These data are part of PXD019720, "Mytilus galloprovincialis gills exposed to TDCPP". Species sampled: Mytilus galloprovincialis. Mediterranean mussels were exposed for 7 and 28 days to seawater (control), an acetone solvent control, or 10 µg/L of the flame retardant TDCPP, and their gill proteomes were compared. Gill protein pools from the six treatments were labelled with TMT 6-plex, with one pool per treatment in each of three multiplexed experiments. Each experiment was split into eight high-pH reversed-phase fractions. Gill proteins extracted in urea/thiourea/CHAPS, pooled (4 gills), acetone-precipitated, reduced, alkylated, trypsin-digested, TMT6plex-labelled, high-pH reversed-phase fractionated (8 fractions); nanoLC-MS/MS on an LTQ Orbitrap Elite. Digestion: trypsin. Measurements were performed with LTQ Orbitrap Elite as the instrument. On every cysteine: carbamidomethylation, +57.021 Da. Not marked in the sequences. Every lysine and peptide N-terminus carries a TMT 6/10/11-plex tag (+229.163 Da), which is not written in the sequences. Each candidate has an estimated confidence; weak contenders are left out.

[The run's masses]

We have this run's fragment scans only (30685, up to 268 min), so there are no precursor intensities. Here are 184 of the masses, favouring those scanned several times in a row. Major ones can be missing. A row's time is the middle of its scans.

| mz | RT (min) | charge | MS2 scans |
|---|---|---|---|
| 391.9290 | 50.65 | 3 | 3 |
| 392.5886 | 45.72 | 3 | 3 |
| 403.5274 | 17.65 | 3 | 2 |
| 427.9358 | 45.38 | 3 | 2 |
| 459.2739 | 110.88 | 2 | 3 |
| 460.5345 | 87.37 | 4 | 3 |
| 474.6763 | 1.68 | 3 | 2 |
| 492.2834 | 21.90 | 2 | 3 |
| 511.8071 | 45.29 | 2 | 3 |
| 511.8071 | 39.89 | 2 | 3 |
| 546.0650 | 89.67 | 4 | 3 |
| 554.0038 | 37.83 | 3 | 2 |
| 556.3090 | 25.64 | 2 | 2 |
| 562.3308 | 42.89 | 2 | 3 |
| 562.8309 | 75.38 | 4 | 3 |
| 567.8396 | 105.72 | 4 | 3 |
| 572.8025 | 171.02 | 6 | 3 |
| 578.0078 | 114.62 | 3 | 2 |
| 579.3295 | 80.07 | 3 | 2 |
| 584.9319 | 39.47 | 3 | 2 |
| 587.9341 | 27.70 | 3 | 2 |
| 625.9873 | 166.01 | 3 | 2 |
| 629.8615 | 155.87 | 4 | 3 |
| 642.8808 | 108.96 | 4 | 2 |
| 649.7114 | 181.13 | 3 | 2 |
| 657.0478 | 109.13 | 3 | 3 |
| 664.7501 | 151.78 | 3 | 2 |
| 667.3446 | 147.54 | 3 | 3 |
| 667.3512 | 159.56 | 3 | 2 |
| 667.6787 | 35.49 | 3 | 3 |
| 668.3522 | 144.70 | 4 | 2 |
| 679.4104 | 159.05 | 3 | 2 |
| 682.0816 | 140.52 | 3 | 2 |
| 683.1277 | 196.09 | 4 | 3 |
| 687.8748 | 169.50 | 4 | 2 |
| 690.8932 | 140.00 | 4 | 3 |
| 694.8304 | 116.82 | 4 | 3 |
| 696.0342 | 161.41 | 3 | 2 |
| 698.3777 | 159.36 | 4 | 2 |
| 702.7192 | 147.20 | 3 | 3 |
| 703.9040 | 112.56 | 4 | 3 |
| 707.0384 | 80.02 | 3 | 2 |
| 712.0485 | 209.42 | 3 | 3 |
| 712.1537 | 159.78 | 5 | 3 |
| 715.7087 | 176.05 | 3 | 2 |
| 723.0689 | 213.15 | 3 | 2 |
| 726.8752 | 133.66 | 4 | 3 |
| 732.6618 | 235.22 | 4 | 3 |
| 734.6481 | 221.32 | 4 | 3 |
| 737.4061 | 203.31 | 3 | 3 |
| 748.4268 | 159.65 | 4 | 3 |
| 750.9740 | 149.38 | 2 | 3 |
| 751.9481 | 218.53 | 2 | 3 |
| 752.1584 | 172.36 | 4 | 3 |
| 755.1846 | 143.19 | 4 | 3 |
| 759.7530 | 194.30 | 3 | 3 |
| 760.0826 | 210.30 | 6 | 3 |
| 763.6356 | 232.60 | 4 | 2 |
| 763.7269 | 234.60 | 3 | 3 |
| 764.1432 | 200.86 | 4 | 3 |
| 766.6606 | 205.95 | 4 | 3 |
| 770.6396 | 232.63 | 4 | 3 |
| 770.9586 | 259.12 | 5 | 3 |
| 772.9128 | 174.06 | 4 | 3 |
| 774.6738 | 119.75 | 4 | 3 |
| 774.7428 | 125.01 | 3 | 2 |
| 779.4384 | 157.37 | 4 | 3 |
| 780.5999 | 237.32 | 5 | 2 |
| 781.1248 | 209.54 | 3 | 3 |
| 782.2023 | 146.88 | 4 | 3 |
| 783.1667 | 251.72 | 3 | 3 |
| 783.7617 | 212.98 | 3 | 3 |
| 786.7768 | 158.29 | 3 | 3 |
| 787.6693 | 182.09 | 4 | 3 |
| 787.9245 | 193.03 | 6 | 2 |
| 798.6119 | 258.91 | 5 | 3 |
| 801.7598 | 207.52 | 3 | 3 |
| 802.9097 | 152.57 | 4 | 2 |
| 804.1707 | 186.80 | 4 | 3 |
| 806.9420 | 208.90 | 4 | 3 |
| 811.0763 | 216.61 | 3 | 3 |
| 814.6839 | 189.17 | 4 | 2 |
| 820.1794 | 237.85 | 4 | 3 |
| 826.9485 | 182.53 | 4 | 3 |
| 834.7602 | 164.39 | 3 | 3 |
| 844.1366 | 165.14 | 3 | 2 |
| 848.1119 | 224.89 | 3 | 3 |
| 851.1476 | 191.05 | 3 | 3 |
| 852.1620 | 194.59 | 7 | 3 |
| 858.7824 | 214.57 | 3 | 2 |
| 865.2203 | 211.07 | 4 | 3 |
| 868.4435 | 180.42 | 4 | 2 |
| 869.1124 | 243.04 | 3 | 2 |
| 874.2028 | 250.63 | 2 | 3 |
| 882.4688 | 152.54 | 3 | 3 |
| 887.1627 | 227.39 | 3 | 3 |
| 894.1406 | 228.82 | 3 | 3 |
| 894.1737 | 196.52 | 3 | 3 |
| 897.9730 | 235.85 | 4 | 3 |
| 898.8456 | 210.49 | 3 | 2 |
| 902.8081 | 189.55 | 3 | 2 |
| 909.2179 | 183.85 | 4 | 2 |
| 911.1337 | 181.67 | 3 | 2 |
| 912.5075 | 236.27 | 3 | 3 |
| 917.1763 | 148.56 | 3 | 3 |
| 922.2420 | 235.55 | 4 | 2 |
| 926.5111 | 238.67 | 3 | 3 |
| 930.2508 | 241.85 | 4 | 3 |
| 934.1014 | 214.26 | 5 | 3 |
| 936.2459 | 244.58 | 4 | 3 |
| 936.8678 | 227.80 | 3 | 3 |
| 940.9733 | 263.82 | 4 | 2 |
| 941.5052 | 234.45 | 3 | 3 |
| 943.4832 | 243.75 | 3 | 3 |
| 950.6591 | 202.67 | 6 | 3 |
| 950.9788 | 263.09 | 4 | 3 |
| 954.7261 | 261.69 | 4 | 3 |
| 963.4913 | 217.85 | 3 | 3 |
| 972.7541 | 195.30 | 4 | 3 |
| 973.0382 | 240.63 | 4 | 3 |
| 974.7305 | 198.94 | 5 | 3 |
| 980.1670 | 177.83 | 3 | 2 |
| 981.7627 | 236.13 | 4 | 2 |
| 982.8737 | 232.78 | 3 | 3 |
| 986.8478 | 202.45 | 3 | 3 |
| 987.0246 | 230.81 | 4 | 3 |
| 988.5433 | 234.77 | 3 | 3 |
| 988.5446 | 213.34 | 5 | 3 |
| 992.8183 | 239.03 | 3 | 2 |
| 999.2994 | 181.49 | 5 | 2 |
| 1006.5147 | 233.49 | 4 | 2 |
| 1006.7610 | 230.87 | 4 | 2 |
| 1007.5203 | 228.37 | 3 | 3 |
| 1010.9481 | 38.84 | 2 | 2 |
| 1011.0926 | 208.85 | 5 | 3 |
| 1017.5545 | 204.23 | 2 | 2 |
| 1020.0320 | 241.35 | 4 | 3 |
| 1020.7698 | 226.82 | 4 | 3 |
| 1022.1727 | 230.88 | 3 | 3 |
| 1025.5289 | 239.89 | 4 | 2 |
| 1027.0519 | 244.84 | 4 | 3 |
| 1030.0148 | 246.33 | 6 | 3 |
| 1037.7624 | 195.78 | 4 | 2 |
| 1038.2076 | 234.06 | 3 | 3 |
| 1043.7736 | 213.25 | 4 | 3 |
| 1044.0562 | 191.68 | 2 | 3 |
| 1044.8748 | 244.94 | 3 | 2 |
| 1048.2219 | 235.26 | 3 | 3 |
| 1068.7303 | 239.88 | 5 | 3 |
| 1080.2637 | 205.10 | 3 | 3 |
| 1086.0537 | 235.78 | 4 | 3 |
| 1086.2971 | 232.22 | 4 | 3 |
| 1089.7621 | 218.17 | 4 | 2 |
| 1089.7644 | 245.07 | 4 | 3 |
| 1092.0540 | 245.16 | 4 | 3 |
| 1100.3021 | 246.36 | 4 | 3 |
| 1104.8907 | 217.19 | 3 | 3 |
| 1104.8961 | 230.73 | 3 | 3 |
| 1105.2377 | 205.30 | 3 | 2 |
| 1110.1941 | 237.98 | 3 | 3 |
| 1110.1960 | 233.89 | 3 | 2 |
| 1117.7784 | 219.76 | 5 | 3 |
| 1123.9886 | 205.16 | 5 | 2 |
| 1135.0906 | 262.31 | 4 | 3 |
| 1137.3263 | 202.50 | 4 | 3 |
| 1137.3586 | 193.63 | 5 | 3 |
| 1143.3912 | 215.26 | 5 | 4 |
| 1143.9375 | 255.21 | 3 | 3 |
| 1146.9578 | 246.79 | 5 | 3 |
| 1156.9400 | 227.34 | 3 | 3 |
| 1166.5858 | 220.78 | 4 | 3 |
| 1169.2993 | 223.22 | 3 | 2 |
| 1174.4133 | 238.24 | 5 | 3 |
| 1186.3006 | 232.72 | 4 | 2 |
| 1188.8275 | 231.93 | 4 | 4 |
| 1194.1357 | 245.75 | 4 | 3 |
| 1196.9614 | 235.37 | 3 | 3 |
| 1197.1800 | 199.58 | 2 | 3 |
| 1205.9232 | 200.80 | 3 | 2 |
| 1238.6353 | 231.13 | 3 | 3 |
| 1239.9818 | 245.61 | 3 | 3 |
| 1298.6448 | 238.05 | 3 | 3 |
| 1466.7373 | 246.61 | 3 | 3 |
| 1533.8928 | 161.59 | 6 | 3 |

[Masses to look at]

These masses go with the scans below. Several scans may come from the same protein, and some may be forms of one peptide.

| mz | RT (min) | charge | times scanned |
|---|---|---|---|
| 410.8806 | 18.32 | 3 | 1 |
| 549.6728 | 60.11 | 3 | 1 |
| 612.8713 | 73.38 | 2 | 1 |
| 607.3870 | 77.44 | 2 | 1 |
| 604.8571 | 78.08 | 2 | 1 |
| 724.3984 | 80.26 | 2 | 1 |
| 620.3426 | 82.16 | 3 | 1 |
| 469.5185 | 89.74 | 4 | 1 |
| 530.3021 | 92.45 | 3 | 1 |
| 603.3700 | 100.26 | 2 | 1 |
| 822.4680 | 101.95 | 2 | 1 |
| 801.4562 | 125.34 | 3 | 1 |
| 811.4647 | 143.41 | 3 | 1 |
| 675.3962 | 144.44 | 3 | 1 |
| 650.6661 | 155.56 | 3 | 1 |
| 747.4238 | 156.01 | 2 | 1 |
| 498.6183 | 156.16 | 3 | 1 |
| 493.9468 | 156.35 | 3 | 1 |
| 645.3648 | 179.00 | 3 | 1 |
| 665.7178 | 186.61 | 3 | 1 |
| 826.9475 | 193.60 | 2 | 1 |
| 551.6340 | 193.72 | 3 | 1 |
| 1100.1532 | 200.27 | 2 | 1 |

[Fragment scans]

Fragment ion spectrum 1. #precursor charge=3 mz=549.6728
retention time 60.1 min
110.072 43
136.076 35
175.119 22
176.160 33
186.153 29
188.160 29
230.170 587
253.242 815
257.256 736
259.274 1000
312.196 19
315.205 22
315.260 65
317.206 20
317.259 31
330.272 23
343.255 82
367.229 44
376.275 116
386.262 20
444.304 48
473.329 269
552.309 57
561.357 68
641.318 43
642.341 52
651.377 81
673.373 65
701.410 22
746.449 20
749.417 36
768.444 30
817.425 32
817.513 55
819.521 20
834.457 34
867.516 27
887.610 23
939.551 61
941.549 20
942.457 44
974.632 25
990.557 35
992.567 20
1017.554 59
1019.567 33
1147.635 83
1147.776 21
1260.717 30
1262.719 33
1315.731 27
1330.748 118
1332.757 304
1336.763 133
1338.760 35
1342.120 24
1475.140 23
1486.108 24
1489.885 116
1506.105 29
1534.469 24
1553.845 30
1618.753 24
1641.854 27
Peptide call: ITNDSGKPK (90%)
From: Ras-related protein Rab-7A (MGAL_10B050354, A0A8B6GX49)
Ion assignments:
mz,ion
376.275,y1
473.329,y2
887.610,y4
974.632,y5
343.255,b1
444.304,b2
673.373,b4
817.425,b6
315.260,a1
230.170,tag ion

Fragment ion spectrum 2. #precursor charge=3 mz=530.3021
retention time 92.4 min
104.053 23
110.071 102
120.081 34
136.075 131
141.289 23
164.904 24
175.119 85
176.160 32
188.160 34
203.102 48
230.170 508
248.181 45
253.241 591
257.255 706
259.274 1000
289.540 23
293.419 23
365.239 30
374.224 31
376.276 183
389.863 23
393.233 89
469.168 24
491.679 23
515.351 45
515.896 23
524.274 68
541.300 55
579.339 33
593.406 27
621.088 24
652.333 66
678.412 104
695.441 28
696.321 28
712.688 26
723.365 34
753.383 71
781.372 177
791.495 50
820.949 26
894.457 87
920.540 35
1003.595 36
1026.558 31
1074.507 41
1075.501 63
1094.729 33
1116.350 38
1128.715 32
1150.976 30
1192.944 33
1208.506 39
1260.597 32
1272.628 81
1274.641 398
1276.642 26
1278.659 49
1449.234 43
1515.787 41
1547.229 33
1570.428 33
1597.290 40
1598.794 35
Peptide call: YMQEIYRK (99%)
From: Ribosomal protein L15 (MGAL_10B017926, A0A8B6GIJ9)
Ion assignments:
mz,ion
376.276,y1
695.441,y3
393.233,b1
524.274,b2
652.333,b3
781.372,b4
894.457,b5
515.351,y2-NH3
678.412,y3-NH3
791.495,y4-NH3
920.540,y5-NH3
365.239,a1
753.383,a4
104.053,Imm-M
136.075,Imm-Y
230.170,tag ion

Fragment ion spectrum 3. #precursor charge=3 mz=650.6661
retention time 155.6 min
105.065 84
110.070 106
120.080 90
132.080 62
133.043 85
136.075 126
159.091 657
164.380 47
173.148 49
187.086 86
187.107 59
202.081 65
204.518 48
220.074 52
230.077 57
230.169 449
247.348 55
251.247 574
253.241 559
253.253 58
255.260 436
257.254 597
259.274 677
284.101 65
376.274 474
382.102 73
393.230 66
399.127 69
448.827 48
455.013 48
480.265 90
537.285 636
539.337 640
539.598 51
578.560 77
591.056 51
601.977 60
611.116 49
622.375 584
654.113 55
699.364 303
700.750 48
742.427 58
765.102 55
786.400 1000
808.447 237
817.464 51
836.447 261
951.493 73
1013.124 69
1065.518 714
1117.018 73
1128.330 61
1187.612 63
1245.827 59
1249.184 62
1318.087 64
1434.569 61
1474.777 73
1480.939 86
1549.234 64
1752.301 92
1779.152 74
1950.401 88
Peptide call: YSGLWNDVSCYK (99%)
From: C-type lectin superfamily 17 member A (MGAL_10B059487, A0A8B6EA68)
Ion assignments:
mz,ion
376.274,y1
539.337,y2
699.364,y3
786.400,y4
393.230,b1
480.265,b2
537.285,b3
836.447,b5
1065.518,b7
808.447,a5
187.107,internal-VS
202.081,internal-ND-CO
230.077,internal-ND
133.043,Imm-C(cam)
136.075,Imm-Y
159.091,Imm-W
230.169,tag ion

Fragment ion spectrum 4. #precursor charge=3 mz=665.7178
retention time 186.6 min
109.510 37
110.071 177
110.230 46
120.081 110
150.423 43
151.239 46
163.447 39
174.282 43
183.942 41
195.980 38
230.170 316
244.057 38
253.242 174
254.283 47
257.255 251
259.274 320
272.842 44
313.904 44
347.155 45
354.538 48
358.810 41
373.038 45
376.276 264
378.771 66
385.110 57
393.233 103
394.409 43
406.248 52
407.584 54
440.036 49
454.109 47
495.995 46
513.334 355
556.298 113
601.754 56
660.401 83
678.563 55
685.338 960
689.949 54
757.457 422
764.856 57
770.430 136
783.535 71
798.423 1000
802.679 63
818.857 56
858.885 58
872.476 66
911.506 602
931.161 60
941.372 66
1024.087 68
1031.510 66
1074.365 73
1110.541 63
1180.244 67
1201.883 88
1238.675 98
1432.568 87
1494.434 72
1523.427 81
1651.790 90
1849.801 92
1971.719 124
Peptide call: YYEIILVDPFHK (99%)
From: Ribosomal protein L15 (MGAL_10B017926, A0A8B6GIJ9)
Ion assignments:
mz,ion
376.276,y1
513.334,y2
660.401,y3
757.457,y4
872.476,y5
393.233,b1
556.298,b2
685.338,b3
798.423,b4
911.506,b5
1238.675,b8
770.430,a4
110.071,Imm-H
120.081,Imm-F
230.170,tag ion

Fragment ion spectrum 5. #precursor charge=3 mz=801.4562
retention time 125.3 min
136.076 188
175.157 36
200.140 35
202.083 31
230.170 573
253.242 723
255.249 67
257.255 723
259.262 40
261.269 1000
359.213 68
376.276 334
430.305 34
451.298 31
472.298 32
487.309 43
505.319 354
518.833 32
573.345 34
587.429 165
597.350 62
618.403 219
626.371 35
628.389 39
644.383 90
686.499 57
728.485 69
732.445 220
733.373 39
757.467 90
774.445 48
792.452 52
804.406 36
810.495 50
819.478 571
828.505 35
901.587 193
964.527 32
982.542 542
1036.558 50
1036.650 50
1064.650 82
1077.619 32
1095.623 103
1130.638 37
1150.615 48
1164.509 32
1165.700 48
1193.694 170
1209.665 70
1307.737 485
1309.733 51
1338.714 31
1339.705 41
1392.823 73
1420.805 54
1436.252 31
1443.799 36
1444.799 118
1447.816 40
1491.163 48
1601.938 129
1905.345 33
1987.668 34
Peptide call: KVTNYENLYSNLEK (99%)
From: Shootin-1 (MGAL_10B072167, A0A8B6HQX5)
Ion assignments:
mz,ion
376.276,y1
505.319,y2
618.403,y3
732.445,y4
819.478,y5
982.542,y6
1095.623,y7
1209.665,y8
1338.714,y9
587.429,b1
686.499,b2
901.587,b4
451.298,b4^2+
1064.650,b5
1193.694,b6
597.350,b6^2+
1307.737,b7
792.452,b9^2+
487.309,y2-H2O
964.527,y6-H2O
1077.619,y7-H2O
1036.650,a5
1165.700,a6
202.083,internal-SN
136.076,Imm-Y
230.170,tag ion

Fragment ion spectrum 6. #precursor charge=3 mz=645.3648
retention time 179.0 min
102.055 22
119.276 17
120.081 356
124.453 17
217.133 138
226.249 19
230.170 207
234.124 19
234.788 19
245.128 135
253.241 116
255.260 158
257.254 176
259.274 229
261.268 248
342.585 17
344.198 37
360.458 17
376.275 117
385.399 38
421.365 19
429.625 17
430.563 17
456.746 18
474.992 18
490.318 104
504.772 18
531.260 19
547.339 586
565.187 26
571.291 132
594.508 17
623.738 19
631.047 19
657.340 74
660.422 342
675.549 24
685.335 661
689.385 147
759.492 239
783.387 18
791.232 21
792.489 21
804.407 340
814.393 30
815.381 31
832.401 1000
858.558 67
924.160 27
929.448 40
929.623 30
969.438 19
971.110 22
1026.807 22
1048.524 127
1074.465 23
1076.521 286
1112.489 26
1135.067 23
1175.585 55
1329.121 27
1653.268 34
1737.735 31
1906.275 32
Peptide call: DPENFPFVVIGNK (99%)
From: Ras-related protein Rab-7A (MGAL_10B050354, A0A8B6GX49)
Ion assignments:
mz,ion
376.275,y1
490.318,y2
547.339,y3
660.422,y4
759.492,y5
858.558,y6
571.291,b3
685.335,b4
832.401,b5
929.448,b6
1076.521,b7
1175.585,b8
814.393,b5-H2O
815.381,b5-NH3
657.340,a4
804.407,a5
1048.524,a7
217.133,internal-FP-CO
245.128,internal-FP
344.198,internal-PFV
102.055,Imm-E
120.081,Imm-F
230.170,tag ion

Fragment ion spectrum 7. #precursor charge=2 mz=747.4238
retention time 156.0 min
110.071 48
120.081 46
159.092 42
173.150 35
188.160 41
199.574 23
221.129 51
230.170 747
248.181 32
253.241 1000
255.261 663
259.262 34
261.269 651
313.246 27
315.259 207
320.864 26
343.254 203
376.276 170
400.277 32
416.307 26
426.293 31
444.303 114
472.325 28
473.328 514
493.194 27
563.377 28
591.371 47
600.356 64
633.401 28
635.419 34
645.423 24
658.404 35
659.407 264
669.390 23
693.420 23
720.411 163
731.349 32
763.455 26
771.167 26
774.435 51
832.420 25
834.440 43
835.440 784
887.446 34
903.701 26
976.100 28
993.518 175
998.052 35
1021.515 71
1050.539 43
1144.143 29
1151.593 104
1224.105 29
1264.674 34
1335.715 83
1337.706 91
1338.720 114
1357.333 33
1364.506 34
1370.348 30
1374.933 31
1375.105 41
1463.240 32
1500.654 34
Peptide call: ITFEDWPK (99%)
From: Glutathione S-transferase sigma 2 (J7IEQ6)
Ion assignments:
mz,ion
376.276,y1
473.328,y2
659.407,y3
774.435,y4
1050.539,y6
1151.593,y7
343.254,b1
444.303,b2
591.371,b3
720.411,b4
835.440,b5
1021.515,b6
426.293,b2-H2O
315.259,a1
416.307,a2
563.377,a3
993.518,a6
493.194,internal-TFED
120.081,Imm-F
159.092,Imm-W
230.170,tag ion

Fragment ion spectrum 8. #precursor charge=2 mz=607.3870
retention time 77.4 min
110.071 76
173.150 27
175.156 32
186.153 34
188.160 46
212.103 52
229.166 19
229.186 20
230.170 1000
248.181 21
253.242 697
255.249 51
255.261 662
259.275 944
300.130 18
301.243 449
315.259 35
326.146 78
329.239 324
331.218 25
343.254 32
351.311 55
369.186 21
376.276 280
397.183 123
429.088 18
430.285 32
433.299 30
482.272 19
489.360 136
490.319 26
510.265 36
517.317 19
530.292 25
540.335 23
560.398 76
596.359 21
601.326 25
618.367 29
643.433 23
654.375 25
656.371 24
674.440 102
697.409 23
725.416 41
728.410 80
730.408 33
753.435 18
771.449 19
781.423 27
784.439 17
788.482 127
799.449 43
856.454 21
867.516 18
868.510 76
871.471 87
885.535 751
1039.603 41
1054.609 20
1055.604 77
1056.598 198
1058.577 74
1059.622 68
Peptide call: VPNNAIK (99%)
From: Ectoine hydroxylase (MGAL_10B050214, A0A8B6EA29)
Ion assignments:
mz,ion
376.276,y1
489.360,y2
560.398,y3
674.440,y4
788.482,y5
885.535,y6
329.239,b1
540.335,b3
654.375,b4
725.416,b5
868.510,y6-NH3
301.243,a1
300.130,internal-NNA
326.146,internal-PNN
397.183,internal-PNNA
510.265,internal-PNNAI
230.170,tag ion
Further peaks fit a co-eluting peptide: ISSTYGK, 2+, precursor 607.36. Ions: b2 430.285, y2 433.299, b3 517.317, y3 596.359, b4 618.367, y4 697.409, y5 784.439, y6 871.471

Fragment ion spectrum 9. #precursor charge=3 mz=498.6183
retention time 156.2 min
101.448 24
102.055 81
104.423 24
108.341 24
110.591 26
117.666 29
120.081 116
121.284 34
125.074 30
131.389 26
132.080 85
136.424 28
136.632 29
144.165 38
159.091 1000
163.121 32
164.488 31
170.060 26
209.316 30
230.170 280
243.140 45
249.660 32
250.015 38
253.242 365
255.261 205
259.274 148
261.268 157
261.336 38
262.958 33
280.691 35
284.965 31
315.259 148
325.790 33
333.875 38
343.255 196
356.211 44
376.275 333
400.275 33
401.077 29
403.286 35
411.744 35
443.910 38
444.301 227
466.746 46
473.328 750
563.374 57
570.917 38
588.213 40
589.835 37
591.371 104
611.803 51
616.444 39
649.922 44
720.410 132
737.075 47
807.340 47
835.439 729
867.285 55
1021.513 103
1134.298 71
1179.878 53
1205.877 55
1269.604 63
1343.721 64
Same neutral mass as scan 7, in a different charge state and at about the same time. Recurring here: scan 7's b1, b2, b3, b4, b5, b6, y1 and y2.
Peptide call: ITFEDWPK (99%)
From: Glutathione S-transferase sigma 2 (J7IEQ6)
Ion assignments:
mz,ion
376.275,y1
473.328,y2
343.255,b1
444.301,b2
591.371,b3
720.410,b4
835.439,b5
1021.513,b6
315.259,a1
563.374,a3
102.055,Imm-E
120.081,Imm-F
159.091,Imm-W
230.170,tag ion

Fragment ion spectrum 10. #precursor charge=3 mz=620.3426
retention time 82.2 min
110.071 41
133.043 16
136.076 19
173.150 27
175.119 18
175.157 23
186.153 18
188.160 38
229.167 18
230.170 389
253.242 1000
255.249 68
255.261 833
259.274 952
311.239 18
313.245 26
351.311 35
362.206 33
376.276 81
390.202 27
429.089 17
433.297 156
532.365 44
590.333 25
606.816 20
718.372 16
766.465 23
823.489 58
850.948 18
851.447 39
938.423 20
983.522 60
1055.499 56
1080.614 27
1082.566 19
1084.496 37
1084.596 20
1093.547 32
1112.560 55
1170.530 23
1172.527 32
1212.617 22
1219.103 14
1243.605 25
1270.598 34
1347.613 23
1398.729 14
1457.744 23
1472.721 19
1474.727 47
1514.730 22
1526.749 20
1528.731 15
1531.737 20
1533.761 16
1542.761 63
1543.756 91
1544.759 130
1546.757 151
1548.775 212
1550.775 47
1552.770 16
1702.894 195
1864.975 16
Peptide call: CKECGFSVGK (90%)
From: Glutathione S-transferase sigma 2 (J7IEQ6)
Ion assignments:
mz,ion
376.276,y1
433.297,y2
532.365,y3
766.465,y5
823.489,y6
983.522,y7
1112.560,y8
390.202,b1
1093.547,b5
362.206,a1
133.043,Imm-C(cam)
230.170,tag ion

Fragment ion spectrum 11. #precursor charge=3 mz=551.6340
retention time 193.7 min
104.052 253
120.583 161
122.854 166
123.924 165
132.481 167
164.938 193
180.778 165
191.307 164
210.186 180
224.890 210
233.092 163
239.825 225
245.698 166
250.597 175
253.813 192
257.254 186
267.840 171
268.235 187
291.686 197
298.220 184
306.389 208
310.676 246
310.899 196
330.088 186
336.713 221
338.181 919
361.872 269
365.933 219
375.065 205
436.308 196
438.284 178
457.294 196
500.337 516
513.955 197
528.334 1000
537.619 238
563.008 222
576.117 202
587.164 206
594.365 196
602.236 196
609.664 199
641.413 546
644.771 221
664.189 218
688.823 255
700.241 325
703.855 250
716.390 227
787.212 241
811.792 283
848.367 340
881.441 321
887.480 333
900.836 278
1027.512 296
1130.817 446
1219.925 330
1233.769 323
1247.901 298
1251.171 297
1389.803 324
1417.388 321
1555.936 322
Peptide call: INAIMDTLVDYR (99%)
From: Glutathione S-transferase sigma 2 (J7IEQ6)
Ion assignments:
mz,ion
338.181,y2
881.441,y7
457.294,b2
528.334,b3
641.413,b4
887.480,b6
500.337,a3
104.052,Imm-M

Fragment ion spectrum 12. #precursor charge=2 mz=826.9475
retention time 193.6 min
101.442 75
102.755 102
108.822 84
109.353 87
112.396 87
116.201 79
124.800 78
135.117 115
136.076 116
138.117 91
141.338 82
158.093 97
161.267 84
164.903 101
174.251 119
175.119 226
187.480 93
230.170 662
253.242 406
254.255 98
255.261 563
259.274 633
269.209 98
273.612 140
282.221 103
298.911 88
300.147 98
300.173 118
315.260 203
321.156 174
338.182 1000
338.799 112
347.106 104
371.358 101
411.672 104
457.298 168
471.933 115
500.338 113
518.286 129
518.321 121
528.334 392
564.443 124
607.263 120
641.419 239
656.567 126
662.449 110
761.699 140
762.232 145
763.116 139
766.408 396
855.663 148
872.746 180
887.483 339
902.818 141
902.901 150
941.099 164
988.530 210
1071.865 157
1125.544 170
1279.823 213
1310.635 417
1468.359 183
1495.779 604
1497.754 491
The same neutral mass as scan 11, in a different charge state and at about the same time. Recurring here: that scan's b2, b3, b4, b6 and y2.
Peptide call: INAIMDTLVDYR (99%)
From: Glutathione S-transferase sigma 2 (J7IEQ6)
Ion assignments:
mz,ion
175.119,y1
338.182,y2
766.408,y6
1310.635,y11
457.298,b2
528.334,b3
641.419,b4
887.483,b6
988.530,b7
158.093,y1-NH3
321.156,y2-NH3
315.260,a1
500.338,a3
136.076,Imm-Y
230.170,tag ion

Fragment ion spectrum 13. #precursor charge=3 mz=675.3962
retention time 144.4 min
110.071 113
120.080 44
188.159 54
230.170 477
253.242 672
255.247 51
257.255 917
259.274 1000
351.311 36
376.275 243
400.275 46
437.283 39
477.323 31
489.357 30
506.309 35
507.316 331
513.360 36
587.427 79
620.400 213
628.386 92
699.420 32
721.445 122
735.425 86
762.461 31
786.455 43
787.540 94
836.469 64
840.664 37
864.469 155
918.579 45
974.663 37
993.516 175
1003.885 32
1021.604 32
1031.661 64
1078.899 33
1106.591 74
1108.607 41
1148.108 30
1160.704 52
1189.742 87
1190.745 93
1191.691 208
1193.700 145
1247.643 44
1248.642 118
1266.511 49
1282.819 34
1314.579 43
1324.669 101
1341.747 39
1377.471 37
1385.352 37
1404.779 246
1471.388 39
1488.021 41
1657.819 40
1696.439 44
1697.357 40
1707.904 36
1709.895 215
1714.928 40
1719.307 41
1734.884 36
Peptide call: KISMLEEDIMK (99%)
From: Tropomyosin (P91958)
Ion assignments:
mz,ion
376.275,y1
507.316,y2
620.400,y3
735.425,y4
864.469,y5
993.516,y6
1106.591,y7
1324.669,y9
587.427,b1
787.540,b3
918.579,b4
1031.661,b5
1160.704,b6
1404.779,b8
230.170,tag ion

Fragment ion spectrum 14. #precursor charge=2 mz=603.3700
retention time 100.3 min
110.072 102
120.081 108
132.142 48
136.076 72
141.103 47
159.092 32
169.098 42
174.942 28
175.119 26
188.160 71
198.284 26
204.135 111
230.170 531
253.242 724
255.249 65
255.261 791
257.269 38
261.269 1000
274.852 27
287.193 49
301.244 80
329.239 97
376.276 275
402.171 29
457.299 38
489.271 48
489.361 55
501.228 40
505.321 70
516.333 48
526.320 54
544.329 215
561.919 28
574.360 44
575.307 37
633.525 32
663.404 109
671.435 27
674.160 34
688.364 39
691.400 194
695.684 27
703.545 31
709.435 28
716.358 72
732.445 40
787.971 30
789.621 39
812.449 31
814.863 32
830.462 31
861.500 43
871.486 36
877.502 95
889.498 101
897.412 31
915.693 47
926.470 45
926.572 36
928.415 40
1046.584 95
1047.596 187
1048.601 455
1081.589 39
Peptide call: unidentified

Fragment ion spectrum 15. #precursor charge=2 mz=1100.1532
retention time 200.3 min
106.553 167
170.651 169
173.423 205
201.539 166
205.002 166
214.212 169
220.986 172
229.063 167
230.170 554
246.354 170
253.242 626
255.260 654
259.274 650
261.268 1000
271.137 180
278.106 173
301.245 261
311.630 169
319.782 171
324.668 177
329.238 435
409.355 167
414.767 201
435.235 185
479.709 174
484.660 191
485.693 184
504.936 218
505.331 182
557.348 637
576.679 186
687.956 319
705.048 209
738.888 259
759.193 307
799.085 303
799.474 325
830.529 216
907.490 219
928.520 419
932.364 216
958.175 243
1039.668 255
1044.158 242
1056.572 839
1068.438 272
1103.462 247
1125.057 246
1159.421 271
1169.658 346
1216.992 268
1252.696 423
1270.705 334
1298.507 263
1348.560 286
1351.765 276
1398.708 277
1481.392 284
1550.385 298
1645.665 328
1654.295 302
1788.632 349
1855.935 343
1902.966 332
Peptide call: VIDLEEQLTVVGANIK (99%)
From: Tropomyosin (P91958)
Ion assignments:
mz,ion
830.529,y6
329.238,b1
557.348,b3
799.474,b5
928.520,b6
1056.572,b7
1169.658,b8
1270.705,b9
1252.696,b9-H2O
1351.765,b10-H2O
301.245,a1
230.170,tag ion

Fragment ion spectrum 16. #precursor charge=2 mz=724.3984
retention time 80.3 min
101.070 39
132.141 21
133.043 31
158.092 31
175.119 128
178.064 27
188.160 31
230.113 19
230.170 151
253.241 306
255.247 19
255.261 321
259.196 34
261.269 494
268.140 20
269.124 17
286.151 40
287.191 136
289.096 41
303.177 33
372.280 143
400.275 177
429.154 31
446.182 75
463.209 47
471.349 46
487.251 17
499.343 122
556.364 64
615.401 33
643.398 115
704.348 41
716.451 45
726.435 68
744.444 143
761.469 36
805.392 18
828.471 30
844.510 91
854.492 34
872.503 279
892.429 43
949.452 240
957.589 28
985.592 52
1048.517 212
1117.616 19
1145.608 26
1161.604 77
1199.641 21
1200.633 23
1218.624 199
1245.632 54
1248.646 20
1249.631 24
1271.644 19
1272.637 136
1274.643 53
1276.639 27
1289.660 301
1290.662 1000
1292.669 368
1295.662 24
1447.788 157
Peptide call: GLVGSTQICQR (99%)
From: Uncharacterized protein (MGAL_10B079475, A0A8B6GZT6)
Ion assignments:
mz,ion
175.119,y1
303.177,y2
463.209,y3
704.348,y5
805.392,y6
892.429,y7
949.452,y8
1048.517,y9
1161.604,y10
287.191,b1
400.275,b2
499.343,b3
556.364,b4
643.398,b5
744.444,b6
872.503,b7
985.592,b8
1145.608,b9
158.092,y1-NH3
286.151,y2-NH3
446.182,y3-NH3
726.435,b6-H2O
854.492,b7-H2O
259.196,a1
372.280,a2
471.349,a3
615.401,a5
716.451,a6
844.510,a7
957.589,a8
1117.616,a9
1447.788,precursor
101.070,Imm-Q
133.043,Imm-C(cam)
230.170,tag ion

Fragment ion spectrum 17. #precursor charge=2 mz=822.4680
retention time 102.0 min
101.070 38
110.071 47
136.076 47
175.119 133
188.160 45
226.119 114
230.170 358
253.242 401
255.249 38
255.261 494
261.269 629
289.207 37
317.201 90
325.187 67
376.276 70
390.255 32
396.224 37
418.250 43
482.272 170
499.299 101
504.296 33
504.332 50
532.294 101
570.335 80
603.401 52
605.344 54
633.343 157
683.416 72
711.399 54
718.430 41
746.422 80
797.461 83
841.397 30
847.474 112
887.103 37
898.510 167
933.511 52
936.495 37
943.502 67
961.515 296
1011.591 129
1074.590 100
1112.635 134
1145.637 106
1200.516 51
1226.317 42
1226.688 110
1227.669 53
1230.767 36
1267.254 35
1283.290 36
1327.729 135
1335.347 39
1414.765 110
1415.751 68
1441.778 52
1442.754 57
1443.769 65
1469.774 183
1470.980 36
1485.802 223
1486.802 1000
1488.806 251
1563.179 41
Peptide call: STNTLTNIAPQVR (99%)
From: Uncharacterized protein (MGAL_10B079475, A0A8B6GZT6)
Ion assignments:
mz,ion
175.119,y1
499.299,y4
570.335,y5
683.416,y6
797.461,y7
898.510,y8
1011.591,y9
1112.635,y10
1226.688,y11
1327.729,y12
317.201,b1
418.250,b2
532.294,b3
633.343,b4
746.422,b5
847.474,b6
961.515,b7
1074.590,b8
1145.637,b9
482.272,y4-NH3
943.502,b7-H2O
289.207,a1
390.255,a2
504.296,a3
605.344,a4
718.430,a5
325.187,internal-PQV
396.224,internal-NIAP
101.070,Imm-Q
230.170,tag ion

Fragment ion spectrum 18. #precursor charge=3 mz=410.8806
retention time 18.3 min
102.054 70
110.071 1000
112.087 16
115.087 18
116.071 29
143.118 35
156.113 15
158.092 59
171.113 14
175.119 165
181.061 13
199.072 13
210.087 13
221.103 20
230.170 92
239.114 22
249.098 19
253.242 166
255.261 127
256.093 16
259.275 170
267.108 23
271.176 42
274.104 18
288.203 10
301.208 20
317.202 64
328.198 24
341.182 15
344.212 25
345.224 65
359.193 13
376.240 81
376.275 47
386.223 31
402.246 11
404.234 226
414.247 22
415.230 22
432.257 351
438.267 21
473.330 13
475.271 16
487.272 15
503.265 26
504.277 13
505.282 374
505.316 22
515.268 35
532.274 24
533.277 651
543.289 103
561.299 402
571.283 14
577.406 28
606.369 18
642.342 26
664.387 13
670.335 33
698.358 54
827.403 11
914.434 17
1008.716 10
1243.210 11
Peptide call: SSEHESGLR (99%)
From: Calponin-homology (CH) domain-containing protein (MGAL_10B064526, A0A8B6E5J1)
Ion assignments:
mz,ion
175.119,y1
288.203,y2
345.224,y3
432.257,y4
561.299,y5
698.358,y6
827.403,y7
914.434,y8
317.202,b1
404.234,b2
533.277,b3
670.335,b4
158.092,y1-NH3
271.176,y2-NH3
328.198,y3-NH3
414.247,y4-H2O
415.230,y4-NH3
543.289,y5-H2O
386.223,b2-H2O
515.268,b3-H2O
376.240,a2
505.282,a3
642.342,a4
143.118,internal-GL-CO
171.113,internal-GL
239.114,internal-EH-CO
249.098,internal-EH-H2O
256.093,internal-ESG-H2O
267.108,internal-EH
274.104,internal-ESG
102.054,Imm-E
110.071,Imm-H
112.087,Imm-R-NH3
230.170,tag ion

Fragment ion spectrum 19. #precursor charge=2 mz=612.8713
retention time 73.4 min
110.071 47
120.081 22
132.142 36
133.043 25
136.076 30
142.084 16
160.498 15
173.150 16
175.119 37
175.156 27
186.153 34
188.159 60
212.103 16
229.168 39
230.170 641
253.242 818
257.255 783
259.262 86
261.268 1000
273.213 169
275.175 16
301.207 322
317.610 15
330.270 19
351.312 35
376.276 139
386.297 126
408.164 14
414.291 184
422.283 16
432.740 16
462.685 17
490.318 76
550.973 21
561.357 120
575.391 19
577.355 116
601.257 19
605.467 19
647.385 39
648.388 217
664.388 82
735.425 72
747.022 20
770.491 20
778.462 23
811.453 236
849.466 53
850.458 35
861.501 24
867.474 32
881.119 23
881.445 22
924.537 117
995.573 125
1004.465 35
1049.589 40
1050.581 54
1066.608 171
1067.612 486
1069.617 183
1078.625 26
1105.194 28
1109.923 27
Peptide call: AIYSANK (99%)
From: Sortilin-related receptor (MGAL_10B015520, A0A8B6DU92)
Ion assignments:
mz,ion
376.276,y1
490.318,y2
561.357,y3
648.388,y4
811.453,y5
924.537,y6
301.207,b1
414.291,b2
577.355,b3
664.388,b4
735.425,b5
849.466,b6
273.213,a1
386.297,a2
136.076,Imm-Y
230.170,tag ion

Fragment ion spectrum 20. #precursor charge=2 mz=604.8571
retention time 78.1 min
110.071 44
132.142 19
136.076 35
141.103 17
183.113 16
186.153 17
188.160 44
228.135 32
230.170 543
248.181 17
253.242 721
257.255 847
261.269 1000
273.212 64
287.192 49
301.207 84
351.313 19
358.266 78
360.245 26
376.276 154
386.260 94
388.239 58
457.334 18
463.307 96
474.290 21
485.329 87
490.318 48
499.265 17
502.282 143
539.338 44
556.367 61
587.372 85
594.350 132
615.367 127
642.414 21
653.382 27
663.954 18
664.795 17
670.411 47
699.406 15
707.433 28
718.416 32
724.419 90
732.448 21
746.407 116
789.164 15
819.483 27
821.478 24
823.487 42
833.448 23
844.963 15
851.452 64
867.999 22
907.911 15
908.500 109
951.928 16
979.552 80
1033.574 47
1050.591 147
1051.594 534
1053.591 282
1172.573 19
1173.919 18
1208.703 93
Peptide call: ASNIMSK (99%)
From: Sortilin-related receptor (MGAL_10B015520, A0A8B6DU92)
Ion assignments:
mz,ion
376.276,y1
463.307,y2
594.350,y3
707.433,y4
821.478,y5
908.500,y6
301.207,b1
388.239,b2
502.282,b3
615.367,b4
746.407,b5
358.266,y1-H2O
273.212,a1
360.245,a2
474.290,a3
587.372,a4
718.416,a5
1208.703,precursor
230.170,tag ion

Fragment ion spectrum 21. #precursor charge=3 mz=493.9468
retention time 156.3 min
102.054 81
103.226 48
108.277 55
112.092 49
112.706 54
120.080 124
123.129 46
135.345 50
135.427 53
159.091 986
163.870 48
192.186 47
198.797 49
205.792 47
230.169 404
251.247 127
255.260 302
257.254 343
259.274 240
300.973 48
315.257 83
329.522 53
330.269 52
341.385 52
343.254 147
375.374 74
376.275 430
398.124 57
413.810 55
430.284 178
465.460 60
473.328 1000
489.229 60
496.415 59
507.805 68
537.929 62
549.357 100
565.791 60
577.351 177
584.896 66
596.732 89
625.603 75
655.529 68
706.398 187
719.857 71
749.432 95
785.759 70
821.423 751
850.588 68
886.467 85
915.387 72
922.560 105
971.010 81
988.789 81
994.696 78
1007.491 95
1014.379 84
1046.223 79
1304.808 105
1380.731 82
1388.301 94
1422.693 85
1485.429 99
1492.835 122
Peptide call: ISFEDWPK (99%)
From: a variant or close relative of Glutathione S-transferase sigma 2 (J7IEQ6)
Ion assignments:
mz,ion
376.275,y1
473.328,y2
343.254,b1
430.284,b2
577.351,b3
706.398,b4
821.423,b5
1007.491,b6
315.257,a1
549.357,a3
102.054,Imm-E
120.080,Imm-F
159.091,Imm-W
230.169,tag ion

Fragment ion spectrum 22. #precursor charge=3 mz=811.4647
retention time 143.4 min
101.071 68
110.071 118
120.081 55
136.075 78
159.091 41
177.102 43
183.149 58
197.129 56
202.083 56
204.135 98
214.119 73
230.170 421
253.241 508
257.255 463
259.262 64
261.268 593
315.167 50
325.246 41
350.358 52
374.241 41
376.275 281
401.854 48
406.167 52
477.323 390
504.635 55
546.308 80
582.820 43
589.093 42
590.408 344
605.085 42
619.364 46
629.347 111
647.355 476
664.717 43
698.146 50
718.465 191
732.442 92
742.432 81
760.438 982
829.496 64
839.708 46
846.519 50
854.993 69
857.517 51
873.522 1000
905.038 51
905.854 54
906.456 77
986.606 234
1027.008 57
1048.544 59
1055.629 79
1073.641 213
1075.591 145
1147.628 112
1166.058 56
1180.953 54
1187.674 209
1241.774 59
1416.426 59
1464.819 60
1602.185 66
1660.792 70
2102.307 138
Peptide call: TQSTILLSNVANDQQLTK (99%)
From: Shootin-1 (MGAL_10B072167, A0A8B6HQX5)
Ion assignments:
mz,ion
376.275,y1
477.323,y2
590.408,y3
718.465,y4
846.519,y5
1075.591,y7
546.308,b3
647.355,b4
760.438,b5
873.522,b6
986.606,b7
1073.641,b8
1187.674,b9
829.496,y5-NH3
629.347,b4-H2O
742.432,b5-H2O
1055.629,b8-H2O
619.364,a4
732.442,a5
202.083,internal-SN
214.119,internal-NV
315.167,internal-LSN
101.071,Imm-Q
230.170,tag ion

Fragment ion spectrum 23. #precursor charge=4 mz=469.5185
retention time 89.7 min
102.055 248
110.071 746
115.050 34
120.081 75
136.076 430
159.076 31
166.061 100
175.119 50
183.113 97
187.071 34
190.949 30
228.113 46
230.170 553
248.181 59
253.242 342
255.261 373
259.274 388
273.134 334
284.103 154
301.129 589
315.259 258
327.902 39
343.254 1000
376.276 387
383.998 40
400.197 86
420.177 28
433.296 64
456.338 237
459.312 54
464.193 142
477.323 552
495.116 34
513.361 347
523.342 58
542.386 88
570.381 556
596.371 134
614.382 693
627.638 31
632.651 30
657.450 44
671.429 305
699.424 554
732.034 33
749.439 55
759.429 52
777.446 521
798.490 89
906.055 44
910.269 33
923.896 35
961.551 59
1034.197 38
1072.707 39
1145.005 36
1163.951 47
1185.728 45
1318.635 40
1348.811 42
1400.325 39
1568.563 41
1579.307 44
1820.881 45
Peptide call: LLGGEVYHYHTK (99%)
From: Ectoine hydroxylase (MGAL_10B050214, A0A8B6EA29)
Ion assignments:
mz,ion
376.276,y1
477.323,y2
614.382,y3
777.446,y4
343.254,b1
456.338,b2
513.361,b3
570.381,b4
699.424,b5
798.490,b6
961.551,b7
459.312,y2-H2O
596.371,y3-H2O
759.429,y4-H2O
315.259,a1
542.386,a4
671.429,a5
115.050,internal-GG
159.076,internal-GE-CO
187.071,internal-GE
273.134,internal-YH-CO
301.129,internal-YH
400.197,internal-VYH
464.193,internal-YHY
102.055,Imm-E
110.071,Imm-H
136.076,Imm-Y
230.170,tag ion

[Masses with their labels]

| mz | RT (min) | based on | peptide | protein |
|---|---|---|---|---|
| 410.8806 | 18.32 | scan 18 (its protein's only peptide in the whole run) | SSEHESGLR | Calponin-homology (CH) domain-containing protein (A0A8B6E5J1) (rests on one peptide) |
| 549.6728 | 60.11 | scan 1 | ITNDSGKPK | Ras-related protein Rab-7A (A0A8B6GX49) |
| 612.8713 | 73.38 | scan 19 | AIYSANK | Sortilin-related receptor (A0A8B6DU92) |
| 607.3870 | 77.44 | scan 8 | VPNNAIK | Ectoine hydroxylase (A0A8B6EA29) |
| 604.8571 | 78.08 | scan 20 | ASNIMSK | Sortilin-related receptor (A0A8B6DU92) |
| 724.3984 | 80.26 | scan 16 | GLVGSTQICQR | Uncharacterized protein (A0A8B6GZT6) |
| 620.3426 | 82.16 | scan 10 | CKECGFSVGK | Glutathione S-transferase sigma 2 (J7IEQ6) |
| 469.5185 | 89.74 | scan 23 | LLGGEVYHYHTK | Ectoine hydroxylase (A0A8B6EA29) |
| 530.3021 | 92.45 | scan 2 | YMQEIYRK | Ribosomal protein L15 (A0A8B6GIJ9) |
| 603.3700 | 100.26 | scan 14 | unknown | - |
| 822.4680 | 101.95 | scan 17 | STNTLTNIAPQVR | Uncharacterized protein (A0A8B6GZT6) |
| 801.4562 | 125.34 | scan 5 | KVTNYENLYSNLEK | Shootin-1 (A0A8B6HQX5) |
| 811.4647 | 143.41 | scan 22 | TQSTILLSNVANDQQLTK | Shootin-1 (A0A8B6HQX5) |
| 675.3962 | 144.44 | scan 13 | KISMLEEDIMK | Tropomyosin (P91958) |
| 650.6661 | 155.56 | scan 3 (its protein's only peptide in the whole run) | YSGLWNDVSCYK | C-type lectin superfamily 17 member A (A0A8B6EA68) (rests on one peptide) |
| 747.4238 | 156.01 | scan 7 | ITFEDWPK | Glutathione S-transferase sigma 2 (J7IEQ6) |
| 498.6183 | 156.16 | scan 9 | ITFEDWPK | Glutathione S-transferase sigma 2 (J7IEQ6) |
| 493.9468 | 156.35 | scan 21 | ISFEDWPK | a variant or close relative of Glutathione S-transferase sigma 2 (J7IEQ6) |
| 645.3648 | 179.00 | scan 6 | DPENFPFVVIGNK | Ras-related protein Rab-7A (A0A8B6GX49) |
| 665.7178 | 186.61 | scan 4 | YYEIILVDPFHK | Ribosomal protein L15 (A0A8B6GIJ9) |
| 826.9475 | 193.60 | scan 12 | INAIMDTLVDYR | Glutathione S-transferase sigma 2 (J7IEQ6) |
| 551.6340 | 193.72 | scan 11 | INAIMDTLVDYR | Glutathione S-transferase sigma 2 (J7IEQ6) |
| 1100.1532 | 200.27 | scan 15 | VIDLEEQLTVVGANIK | Tropomyosin (P91958) |

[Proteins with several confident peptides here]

- Scans 1 and 6: 2 peptides of Ras-related protein Rab-7A (MGAL_10B050354, A0A8B6GX49). These scans cover residues 114-126 and 192-200 of its 205 residues.
- Scans 2 and 4: 2 peptides of Ribosomal protein L15 (MGAL_10B017926, A0A8B6GIJ9). These scans cover residues 12-19 and 135-146 of its 210 residues.
- Scans 5 and 22: 2 peptides of Shootin-1 (MGAL_10B072167, A0A8B6HQX5). These scans cover residues 248-265 and 320-333 of its 453 residues.
- Scans 7, 9, 10, 11, 12 and 21: 4 peptides of Glutathione S-transferase sigma 2 (J7IEQ6) or of its close relatives.
- Scans 8 and 23: 2 peptides of Ectoine hydroxylase (MGAL_10B050214, A0A8B6EA29). These scans cover residues 96-107 and 251-257 of its 289 residues.
- Scans 13 and 15: 2 peptides of Tropomyosin (P91958). These scans cover residues 91-101 and 190-205 of its 284 residues.
- Scans 16 and 17: 2 peptides of Uncharacterized protein (MGAL_10B079475, A0A8B6GZT6). These scans cover residues 60-70 and 169-181 of its 398 residues.
- Scans 19 and 20: 2 peptides of Sortilin-related receptor (MGAL_10B015520, A0A8B6DU92). These scans cover residues 481-487 and 987-993 of its 1670 residues.